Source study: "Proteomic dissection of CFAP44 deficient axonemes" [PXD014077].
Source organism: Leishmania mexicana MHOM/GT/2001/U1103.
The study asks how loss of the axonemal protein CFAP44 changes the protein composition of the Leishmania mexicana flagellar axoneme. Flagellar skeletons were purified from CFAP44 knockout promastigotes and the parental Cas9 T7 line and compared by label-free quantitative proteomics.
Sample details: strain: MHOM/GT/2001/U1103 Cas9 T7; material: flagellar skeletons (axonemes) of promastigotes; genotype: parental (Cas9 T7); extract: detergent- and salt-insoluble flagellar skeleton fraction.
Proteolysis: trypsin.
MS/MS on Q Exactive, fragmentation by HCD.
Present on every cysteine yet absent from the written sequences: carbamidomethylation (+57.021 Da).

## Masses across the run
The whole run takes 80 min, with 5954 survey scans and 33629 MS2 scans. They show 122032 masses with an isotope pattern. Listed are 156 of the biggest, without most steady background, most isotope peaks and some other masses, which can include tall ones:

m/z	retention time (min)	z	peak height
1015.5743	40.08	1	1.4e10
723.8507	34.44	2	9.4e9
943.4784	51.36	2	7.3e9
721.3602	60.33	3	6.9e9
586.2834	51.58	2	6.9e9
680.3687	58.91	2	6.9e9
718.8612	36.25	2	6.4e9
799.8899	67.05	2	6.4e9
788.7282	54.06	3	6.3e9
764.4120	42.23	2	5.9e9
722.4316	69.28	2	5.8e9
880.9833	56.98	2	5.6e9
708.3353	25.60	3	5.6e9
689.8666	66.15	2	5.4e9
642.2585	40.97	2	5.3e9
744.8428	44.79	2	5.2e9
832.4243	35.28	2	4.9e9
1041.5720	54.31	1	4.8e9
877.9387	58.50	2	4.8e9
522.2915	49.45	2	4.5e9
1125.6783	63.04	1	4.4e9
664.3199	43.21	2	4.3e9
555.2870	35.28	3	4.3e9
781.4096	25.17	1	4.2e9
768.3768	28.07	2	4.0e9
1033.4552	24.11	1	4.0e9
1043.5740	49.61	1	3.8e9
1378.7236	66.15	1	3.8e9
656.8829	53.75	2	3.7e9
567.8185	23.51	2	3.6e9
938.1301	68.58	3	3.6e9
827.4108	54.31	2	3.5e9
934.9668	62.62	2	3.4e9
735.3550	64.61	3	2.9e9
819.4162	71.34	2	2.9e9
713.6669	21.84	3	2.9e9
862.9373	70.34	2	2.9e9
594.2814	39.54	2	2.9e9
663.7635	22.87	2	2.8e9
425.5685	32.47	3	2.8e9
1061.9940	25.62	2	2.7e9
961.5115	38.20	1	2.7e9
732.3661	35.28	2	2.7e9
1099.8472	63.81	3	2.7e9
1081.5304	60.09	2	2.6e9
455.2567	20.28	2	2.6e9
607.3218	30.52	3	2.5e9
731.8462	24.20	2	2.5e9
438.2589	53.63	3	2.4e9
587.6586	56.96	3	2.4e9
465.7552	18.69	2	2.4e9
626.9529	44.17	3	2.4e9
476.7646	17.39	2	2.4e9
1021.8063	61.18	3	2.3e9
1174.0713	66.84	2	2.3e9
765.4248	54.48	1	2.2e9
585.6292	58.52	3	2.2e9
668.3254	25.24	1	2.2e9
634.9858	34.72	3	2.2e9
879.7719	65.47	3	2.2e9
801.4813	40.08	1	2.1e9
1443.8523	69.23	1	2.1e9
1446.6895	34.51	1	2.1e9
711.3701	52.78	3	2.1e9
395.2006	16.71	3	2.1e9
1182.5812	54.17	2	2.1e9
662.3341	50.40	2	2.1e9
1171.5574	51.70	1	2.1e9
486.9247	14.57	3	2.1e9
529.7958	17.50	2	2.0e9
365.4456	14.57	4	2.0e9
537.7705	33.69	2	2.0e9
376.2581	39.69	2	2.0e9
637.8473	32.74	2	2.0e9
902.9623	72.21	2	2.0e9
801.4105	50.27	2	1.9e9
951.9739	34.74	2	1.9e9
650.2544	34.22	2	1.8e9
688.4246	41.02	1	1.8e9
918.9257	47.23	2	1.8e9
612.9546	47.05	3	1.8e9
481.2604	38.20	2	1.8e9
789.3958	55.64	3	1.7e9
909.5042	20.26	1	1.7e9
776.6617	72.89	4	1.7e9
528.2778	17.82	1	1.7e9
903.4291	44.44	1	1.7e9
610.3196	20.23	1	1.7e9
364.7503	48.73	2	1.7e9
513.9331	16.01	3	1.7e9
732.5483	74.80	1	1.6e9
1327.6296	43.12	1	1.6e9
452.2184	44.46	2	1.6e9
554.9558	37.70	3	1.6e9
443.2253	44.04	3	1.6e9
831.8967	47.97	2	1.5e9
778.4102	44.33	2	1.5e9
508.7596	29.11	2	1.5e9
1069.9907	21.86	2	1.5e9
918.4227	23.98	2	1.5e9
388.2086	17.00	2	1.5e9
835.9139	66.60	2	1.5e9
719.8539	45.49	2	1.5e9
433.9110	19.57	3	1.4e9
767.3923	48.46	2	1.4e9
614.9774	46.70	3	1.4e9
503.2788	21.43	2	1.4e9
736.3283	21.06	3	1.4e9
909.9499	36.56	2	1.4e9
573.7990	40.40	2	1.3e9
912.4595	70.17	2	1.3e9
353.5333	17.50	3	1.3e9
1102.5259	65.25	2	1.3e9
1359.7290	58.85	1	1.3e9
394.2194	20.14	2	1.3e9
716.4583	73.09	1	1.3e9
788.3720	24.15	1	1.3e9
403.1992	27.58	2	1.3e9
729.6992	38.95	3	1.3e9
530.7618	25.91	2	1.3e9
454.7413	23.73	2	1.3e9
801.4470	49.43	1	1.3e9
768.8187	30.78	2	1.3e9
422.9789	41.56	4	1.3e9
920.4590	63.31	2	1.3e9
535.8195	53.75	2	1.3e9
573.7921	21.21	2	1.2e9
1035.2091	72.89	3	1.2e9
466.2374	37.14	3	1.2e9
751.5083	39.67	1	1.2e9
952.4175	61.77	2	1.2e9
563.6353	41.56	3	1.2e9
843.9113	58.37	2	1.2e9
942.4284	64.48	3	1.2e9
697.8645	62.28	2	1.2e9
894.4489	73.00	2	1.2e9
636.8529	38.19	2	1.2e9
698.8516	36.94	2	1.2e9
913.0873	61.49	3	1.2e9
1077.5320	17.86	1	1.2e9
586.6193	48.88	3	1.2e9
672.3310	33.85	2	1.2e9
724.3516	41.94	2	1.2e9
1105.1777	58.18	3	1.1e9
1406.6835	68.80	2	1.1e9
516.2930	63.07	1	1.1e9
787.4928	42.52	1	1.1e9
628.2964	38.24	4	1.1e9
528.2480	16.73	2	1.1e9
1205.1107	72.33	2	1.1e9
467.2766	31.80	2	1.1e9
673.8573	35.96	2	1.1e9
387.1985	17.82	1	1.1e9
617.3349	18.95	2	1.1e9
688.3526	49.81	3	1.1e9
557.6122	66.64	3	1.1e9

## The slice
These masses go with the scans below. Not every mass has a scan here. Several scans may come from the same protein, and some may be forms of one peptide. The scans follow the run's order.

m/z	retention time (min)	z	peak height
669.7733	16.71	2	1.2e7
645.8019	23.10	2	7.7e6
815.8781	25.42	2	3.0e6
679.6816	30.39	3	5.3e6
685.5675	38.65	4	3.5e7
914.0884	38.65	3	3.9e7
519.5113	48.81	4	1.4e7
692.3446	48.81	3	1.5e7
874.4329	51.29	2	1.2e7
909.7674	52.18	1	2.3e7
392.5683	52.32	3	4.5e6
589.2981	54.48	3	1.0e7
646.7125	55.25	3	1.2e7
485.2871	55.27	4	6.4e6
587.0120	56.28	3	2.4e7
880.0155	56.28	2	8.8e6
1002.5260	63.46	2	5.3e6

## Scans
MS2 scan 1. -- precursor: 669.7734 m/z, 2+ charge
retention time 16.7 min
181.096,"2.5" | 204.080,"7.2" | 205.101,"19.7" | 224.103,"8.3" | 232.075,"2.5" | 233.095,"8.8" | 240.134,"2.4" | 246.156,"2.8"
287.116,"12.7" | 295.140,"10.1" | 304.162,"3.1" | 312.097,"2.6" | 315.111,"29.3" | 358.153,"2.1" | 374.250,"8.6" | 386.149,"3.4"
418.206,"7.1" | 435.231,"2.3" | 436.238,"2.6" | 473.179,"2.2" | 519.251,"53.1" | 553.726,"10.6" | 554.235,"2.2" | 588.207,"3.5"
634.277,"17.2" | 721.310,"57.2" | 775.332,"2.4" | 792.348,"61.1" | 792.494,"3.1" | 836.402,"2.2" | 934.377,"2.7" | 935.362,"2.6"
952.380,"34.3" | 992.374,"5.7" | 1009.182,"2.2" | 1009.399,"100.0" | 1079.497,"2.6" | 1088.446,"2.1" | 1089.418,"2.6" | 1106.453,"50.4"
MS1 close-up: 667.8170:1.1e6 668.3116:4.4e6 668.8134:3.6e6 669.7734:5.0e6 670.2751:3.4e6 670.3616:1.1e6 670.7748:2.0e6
Annotated peaks: 204.080 internal CA-CO, 205.101 a2, 232.075 internal CA, 233.095 b2, 304.162 y2, 315.111 internal PGC, 386.149 internal PGCA, 418.206 y3, 473.179 internal PGCAS, 519.251 y4, 553.726 y10²⁺, 588.207 internal PGCASD, 634.277 y5, 721.310 y6, 792.348 y7, 952.380 y8, 992.374 y9-NH3, 1009.399 y9, 1088.446 y10-H2O, 1089.418 y10-NH3, 1106.453 y10
Peptide candidates:
1) MTPGCASDTNER 99%

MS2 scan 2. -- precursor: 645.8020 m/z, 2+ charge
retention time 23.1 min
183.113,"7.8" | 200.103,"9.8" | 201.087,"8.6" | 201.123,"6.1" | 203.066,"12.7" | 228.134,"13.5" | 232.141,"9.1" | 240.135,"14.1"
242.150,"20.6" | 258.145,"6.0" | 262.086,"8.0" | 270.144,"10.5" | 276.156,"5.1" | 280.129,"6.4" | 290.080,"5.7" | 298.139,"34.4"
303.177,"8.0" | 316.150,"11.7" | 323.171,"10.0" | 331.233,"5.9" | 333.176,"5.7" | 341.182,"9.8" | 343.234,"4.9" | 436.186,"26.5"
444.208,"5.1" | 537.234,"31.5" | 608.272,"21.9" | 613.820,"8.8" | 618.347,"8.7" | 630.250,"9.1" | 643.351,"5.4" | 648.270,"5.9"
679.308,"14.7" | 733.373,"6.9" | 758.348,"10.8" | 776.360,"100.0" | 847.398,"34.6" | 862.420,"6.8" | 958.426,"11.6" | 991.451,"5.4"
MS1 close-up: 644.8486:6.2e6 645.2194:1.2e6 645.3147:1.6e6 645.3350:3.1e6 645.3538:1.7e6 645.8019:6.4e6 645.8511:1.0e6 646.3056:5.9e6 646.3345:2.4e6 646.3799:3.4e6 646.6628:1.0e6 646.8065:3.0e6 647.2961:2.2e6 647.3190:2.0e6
Annotated peaks: 183.113 internal SL-H2O, 200.103 internal QA, 201.123 internal SL, 203.066 b2, 240.135 internal APA, 242.150 internal LQ, 258.145 y2-H2O, 262.086 internal TC, 276.156 y2, 290.080 internal CE, 298.139 b3-H2O, 316.150 b3, 341.182 internal PAAT, 436.186 y3, 444.208 b4, 537.234 y4, 608.272 y5, 679.308 y6, 758.348 y7-H2O, 776.360 y7, 847.398 y8, 958.426 y9-NH3
Peptide candidates:
1) DSLQAPAATCEK 99%

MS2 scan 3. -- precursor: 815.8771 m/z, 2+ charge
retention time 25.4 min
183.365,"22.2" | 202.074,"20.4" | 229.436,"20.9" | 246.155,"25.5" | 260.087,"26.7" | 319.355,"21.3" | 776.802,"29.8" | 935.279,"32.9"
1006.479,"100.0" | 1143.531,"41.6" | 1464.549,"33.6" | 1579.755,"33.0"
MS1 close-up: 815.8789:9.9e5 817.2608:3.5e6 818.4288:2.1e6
Annotated peaks: 246.155 y2, 1006.479 y9, 1143.531 y10
Peptide candidates:
1) QMLDHTSIESNEAR 60%

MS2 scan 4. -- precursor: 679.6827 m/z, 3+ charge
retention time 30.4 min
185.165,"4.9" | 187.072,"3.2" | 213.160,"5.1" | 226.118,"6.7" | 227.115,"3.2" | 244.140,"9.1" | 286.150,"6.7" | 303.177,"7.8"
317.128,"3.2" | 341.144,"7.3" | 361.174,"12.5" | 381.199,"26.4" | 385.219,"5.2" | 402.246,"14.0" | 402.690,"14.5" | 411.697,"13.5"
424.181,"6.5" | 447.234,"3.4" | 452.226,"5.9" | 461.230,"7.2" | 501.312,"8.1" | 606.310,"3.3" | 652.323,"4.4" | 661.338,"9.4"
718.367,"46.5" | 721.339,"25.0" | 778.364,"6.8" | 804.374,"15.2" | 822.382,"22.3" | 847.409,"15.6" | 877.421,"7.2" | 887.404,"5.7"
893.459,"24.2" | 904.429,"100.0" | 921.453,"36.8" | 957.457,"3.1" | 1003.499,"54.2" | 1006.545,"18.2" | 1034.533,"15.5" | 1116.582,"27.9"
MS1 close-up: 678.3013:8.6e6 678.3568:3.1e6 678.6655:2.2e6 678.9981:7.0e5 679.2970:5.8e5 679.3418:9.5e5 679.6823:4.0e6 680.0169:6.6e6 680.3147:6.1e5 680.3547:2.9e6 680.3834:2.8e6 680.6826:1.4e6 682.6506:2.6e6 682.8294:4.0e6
Annotated peaks: 185.165 internal VI-CO, 187.072 internal GE, 213.160 internal VI, 226.118 internal PQ, 227.115 b2-NH3, 244.140 b2, 286.150 y2-NH3, 303.177 y2, 317.128 internal GCV, 341.144 internal PQD, 361.174 b6²⁺, 381.199 b3, 385.219 y3-NH3, 402.246 y3, 402.690 b7-H2O²⁺, 411.697 b7²⁺, 452.226 b8-H2O²⁺, 461.230 b8²⁺, 501.312 y4, 606.310 b5, 661.338 y5, 718.367 y6, 721.339 b6, 804.374 b7-H2O, 822.382 b7, 847.409 y7, 887.404 y8-NH3, 893.459 a8, 904.429 y8, 921.453 b8, 1003.499 y9, 1006.545 a9, 1034.533 b9, 1116.582 y10
Peptide candidates:
1) SRHPQDTVIVGEGCVVQR 99%

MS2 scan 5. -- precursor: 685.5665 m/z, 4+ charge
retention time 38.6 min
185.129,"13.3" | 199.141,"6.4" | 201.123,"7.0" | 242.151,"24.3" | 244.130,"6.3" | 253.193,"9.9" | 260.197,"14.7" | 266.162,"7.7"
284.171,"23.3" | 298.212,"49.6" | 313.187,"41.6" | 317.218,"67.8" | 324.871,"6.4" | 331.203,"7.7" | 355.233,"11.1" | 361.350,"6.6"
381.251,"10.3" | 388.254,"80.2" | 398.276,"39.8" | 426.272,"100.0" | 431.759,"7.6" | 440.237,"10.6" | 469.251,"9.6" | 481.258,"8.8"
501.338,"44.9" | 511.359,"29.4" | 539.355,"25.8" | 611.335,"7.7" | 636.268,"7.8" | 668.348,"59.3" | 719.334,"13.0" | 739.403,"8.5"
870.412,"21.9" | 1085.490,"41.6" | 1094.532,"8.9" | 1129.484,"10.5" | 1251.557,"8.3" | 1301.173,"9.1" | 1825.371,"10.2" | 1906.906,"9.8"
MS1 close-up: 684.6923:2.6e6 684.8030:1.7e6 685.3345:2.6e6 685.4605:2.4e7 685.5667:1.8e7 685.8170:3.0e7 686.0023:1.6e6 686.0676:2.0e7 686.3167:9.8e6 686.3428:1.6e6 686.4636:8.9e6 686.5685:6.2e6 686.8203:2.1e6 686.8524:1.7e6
Annotated peaks: 440.237 y3, 668.348 y5, 870.412 y7, 1085.490 y10
Peptide candidates:
1) SALSQEAEHDADTSLVGSASDEVHQR 60%

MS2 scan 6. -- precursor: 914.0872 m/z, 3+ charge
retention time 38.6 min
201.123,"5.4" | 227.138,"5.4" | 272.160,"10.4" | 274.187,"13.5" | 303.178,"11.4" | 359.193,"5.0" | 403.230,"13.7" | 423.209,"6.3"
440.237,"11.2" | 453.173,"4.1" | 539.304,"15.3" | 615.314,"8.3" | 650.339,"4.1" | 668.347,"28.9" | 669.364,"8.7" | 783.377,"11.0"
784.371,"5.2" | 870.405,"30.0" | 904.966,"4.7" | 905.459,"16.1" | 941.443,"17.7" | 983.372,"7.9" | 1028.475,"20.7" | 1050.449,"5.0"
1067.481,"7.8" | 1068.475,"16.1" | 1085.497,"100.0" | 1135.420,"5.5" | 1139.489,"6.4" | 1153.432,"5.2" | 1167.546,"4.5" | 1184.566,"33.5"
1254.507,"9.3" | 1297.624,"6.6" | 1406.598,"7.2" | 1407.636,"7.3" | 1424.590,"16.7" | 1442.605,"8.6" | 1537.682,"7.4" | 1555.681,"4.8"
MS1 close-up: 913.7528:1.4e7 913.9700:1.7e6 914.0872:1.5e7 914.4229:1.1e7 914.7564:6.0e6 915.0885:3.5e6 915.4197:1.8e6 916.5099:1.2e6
Annotated peaks: 201.123 internal LS, 272.160 b3, 303.178 y2, 359.193 b4, 423.209 y3-NH3, 440.237 y3, 453.173 internal AEHD, 539.304 y4, 650.339 y5-H2O, 668.347 y5, 783.377 y6, 870.405 y7, 941.443 y8, 1028.475 y9, 1050.449 b10-H2O, 1067.481 y10-H2O, 1085.497 y10, 1139.489 b11, 1167.546 y11-NH3, 1184.566 y11, 1424.590 b14-H2O, 1442.605 b14, 1537.682 b15-H2O, 1555.681 b15
Peptide candidates:
1) SALSQEAEHDADTSLVGSASDEVHQR picked at isotope +1 98%

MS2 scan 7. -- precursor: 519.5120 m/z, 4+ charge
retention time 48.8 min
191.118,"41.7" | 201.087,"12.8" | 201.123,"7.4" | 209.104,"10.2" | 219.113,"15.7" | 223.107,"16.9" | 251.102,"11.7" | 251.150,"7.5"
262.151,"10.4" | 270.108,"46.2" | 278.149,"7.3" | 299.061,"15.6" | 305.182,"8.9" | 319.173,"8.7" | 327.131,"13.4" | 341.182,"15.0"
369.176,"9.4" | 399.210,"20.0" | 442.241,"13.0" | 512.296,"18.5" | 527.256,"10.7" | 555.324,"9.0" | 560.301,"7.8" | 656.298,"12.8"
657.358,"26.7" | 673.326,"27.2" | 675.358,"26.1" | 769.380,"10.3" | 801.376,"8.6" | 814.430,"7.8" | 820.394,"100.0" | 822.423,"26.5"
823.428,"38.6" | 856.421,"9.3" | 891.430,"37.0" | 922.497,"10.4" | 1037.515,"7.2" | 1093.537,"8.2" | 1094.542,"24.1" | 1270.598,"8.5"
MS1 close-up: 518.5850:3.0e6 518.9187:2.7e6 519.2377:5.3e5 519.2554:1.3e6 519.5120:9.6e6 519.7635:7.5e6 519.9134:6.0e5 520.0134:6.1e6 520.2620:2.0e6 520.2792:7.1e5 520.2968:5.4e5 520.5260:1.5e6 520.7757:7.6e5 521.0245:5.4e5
Annotated peaks: 223.107 a2, 251.102 b2, 305.182 y3, 442.241 y4, 555.324 y5, 814.430 y7, 856.421 y15²⁺
Peptide candidates:
1) YSLTGRPDEIECVLHASK 90%

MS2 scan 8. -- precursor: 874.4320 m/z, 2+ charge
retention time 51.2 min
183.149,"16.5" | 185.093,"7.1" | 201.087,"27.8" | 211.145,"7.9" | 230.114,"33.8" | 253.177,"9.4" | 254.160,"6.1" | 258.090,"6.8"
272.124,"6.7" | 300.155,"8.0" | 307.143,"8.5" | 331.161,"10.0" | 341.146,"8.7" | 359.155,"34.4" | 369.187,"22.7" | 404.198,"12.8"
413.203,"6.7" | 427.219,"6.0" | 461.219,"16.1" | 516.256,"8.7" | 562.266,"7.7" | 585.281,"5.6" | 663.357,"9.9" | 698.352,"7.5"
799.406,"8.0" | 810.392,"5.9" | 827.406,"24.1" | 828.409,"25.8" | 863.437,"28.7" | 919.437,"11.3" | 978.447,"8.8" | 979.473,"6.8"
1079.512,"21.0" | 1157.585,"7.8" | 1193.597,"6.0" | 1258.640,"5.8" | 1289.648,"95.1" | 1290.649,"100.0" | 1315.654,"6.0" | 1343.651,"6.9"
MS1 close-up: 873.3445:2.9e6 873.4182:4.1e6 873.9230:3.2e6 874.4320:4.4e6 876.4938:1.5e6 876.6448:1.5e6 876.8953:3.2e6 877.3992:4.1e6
Annotated peaks: 230.114 b3, 272.124 internal AAE, 300.155 internal AEV, 331.161 a4, 341.146 b4-H2O, 359.155 b4, 427.219 internal PITD, 663.357 y6, 863.437 y8, 1079.512 y10, 1289.648 y12, 1290.649 y12 isotope
Peptide candidates:
1) SAAEVPITDAEAQAFAR picked at isotope +1 90%

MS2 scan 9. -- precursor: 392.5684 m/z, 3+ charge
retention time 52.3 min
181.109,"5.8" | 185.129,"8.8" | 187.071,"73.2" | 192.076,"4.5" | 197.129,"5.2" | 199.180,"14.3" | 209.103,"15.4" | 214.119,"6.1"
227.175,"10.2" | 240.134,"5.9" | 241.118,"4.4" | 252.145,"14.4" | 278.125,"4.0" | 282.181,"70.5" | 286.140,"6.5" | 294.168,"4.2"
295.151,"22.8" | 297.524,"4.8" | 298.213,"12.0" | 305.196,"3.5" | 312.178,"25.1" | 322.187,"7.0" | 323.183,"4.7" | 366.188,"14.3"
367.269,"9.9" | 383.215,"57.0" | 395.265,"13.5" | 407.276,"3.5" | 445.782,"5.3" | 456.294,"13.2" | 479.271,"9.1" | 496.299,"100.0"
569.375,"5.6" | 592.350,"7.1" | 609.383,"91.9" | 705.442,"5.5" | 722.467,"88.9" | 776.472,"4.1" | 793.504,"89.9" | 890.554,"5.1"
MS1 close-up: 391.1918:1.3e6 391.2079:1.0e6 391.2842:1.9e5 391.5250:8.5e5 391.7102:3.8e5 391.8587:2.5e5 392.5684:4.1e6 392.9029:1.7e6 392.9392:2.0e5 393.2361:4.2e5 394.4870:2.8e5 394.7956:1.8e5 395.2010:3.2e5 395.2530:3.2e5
Annotated peaks: 181.109 internal AH-CO, 185.129 internal AL, 187.071 b2, 197.129 internal VP, 199.180 internal LL-CO, 209.103 internal AH, 227.175 internal LL, 282.181 internal PAL, 286.140 b3, 294.168 y2-H2O, 295.151 y2-NH3, 297.524 y8³⁺, 298.213 internal ALL, 305.196 y5²⁺, 312.178 y2, 322.187 internal LAH, 366.188 y3-NH3, 383.215 y3, 395.265 internal PALL, 445.782 y8²⁺, 479.271 y4-NH3, 496.299 y4, 609.383 y5, 705.442 y6-NH3, 722.467 y6, 776.472 y7-NH3, 793.504 y7, 890.554 y8
Peptide candidates:
1) DAVPALLLAHR 99%

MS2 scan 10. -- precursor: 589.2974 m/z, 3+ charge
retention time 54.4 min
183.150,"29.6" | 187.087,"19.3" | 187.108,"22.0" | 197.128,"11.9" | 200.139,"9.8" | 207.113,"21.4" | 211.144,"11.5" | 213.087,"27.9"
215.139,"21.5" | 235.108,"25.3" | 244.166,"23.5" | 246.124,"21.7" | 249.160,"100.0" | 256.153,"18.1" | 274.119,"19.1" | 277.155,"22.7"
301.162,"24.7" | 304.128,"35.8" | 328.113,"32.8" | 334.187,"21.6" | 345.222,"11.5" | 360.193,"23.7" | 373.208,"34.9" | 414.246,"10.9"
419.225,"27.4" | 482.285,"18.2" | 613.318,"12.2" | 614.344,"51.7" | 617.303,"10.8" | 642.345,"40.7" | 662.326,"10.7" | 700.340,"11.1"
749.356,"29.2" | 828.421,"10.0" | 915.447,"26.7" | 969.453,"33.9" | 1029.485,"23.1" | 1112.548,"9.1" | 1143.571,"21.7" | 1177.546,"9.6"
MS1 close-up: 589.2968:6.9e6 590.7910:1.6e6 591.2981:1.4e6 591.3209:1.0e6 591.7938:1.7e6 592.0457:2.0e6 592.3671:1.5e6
Annotated peaks: no ion series assigned
Peptide candidates: no peptide assigned

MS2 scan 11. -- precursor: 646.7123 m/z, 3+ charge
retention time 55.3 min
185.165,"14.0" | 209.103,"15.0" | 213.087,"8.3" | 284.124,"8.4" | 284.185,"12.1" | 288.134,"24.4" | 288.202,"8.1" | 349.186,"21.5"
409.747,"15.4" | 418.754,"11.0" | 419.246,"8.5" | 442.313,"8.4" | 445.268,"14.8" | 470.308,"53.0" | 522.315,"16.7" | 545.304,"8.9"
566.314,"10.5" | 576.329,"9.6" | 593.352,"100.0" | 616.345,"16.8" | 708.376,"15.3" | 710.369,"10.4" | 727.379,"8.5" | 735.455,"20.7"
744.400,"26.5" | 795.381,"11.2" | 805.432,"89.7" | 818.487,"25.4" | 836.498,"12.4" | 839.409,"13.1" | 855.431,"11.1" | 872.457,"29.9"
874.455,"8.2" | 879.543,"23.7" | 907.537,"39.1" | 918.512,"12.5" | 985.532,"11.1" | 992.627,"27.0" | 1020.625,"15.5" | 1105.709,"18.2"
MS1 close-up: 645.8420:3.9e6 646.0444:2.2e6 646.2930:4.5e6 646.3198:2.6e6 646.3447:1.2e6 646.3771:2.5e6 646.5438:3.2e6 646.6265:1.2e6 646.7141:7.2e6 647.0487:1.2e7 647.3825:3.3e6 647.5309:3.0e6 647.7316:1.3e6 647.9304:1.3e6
Annotated peaks: 213.087 internal PD, 284.124 internal PDA, 284.185 b5²⁺, 288.202 y2, 409.747 b8-H2O²⁺, 418.754 b8²⁺, 442.313 a4, 445.268 b9-H2O²⁺, 470.308 b4, 522.315 y4, 576.329 y5-NH3, 593.352 y5, 708.376 y6, 735.455 b7, 805.432 y7, 818.487 b8-H2O, 836.498 b8, 879.543 a9, 907.537 b9, 918.512 y8, 992.627 a10, 1020.625 b10
Peptide candidates:
1) TRLVPPATALLPDAPHLR 99%
Likely interfering peptide: ASFLQQALQER/2 at m/z 645.84, with 545.304 y4, 616.345 y5, 744.400 y6, 872.457 y7

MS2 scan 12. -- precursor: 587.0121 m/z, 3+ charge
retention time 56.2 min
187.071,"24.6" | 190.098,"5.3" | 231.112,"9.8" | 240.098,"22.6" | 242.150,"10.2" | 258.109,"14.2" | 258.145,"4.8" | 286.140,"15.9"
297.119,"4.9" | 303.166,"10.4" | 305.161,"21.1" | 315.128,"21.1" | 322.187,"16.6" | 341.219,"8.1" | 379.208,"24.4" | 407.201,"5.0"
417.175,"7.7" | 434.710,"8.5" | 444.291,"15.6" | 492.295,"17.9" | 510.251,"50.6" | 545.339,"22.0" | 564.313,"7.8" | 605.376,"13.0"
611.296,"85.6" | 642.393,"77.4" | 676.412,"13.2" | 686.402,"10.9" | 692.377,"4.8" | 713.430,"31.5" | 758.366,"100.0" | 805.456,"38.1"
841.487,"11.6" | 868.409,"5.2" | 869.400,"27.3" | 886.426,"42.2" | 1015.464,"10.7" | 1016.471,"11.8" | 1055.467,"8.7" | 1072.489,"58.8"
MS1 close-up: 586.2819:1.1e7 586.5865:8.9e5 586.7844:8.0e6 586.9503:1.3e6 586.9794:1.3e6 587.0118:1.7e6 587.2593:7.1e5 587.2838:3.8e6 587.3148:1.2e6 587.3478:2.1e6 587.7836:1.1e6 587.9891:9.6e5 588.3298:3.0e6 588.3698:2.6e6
Annotated peaks: 242.150 b2, 258.145 internal TGV, 379.208 b3, 444.291 y4, 492.295 b4, 545.339 y5, 605.376 b5, 642.393 y6, 676.412 b6, 713.430 y7, 805.456 b7, 841.487 y8
Peptide candidates:
1) LQHLIAELQAPTGVLR 99%
Likely interfering peptide: VGEQFTGMFR/2 at m/z 586.28, with 286.140 b3, 322.187 y2, 510.251 y4, 611.296 y5, 758.366 y6, 886.426 y7, 1015.464 y8, 1072.489 y9

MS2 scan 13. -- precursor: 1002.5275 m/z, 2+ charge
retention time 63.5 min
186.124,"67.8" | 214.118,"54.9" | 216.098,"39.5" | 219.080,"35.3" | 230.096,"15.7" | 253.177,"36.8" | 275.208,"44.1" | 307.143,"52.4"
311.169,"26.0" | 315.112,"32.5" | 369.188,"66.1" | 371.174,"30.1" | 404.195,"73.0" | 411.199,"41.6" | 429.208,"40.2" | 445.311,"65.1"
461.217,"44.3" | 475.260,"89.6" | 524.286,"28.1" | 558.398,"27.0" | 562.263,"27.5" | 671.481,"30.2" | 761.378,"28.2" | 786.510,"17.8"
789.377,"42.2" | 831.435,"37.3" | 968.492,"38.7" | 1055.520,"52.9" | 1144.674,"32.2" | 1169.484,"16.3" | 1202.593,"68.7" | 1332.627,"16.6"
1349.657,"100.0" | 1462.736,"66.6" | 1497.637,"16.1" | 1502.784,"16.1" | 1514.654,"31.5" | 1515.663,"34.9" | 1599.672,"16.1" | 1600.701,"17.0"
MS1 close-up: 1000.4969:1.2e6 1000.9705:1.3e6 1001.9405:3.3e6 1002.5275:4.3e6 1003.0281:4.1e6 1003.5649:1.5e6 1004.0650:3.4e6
Annotated peaks: 186.124 a2, 214.118 b2, 216.098 internal NT, 411.199 b4-H2O, 429.208 b4, 475.260 y4, 524.286 b5-H2O, 831.435 y7, 968.492 y8, 1055.520 y9, 1202.593 y10, 1332.627 y11-NH3, 1349.657 y11, 1462.736 y12
Peptide candidates:
1) NVNTLLFFSHQLDTAQR 90%

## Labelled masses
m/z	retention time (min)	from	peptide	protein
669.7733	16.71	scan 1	MTPGCASDTNER	Flagellar Member 1 (E9AT56)
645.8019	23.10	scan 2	DSLQAPAATCEK	Flagellar Member 1 (E9AT56)
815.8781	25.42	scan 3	QMLDHTSIESNEAR (uncertain)	Flagellar Member 1 (E9AT56), if the peptide is right
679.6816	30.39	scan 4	SRHPQDTVIVGEGCVVQR	Flagellar Member 1 (E9AT56)
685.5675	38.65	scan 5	SALSQEAEHDADTSLVGSASDEVHQR (uncertain)	Flagellar Member 1 (E9AT56), if the peptide is right
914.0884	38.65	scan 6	SALSQEAEHDADTSLVGSASDEVHQR picked at isotope +1	Flagellar Member 1 (E9AT56)
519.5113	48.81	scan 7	YSLTGRPDEIECVLHASK	Flagellar Member 1 (E9AT56)
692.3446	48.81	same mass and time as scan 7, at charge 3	YSLTGRPDEIECVLHASK	Flagellar Member 1 (E9AT56)
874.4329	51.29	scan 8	SAAEVPITDAEAQAFAR picked at isotope +1	Flagellar Member 1 (E9AT56)
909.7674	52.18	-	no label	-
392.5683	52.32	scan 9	DAVPALLLAHR	Flagellar Member 1 (E9AT56)
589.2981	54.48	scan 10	no label	-
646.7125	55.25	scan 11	TRLVPPATALLPDAPHLR	Flagellar Member 1 (E9AT56)
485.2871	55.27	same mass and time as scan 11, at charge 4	TRLVPPATALLPDAPHLR	Flagellar Member 1 (E9AT56)
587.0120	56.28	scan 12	LQHLIAELQAPTGVLR	Flagellar Member 1 (E9AT56)
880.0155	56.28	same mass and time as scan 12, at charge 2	LQHLIAELQAPTGVLR	Flagellar Member 1 (E9AT56)
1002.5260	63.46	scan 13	NVNTLLFFSHQLDTAQR	Flagellar Member 1 (E9AT56)

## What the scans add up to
- Scans 1, 2, 4, 6, 7, 8, 9, 11, 12 and 13: 10 peptides of Flagellar Member 1 (LMXM_36_2790, E9AT56). These scans cover residues 1050-1060, 1095-1111, 1237-1254, 1342-1359, 1539-1556, 1605-1620, 2147-2163, 2246-2271, 2315-2326 and 2351-2362 of its 2687 residues. Scans 3 and 5 may belong here too.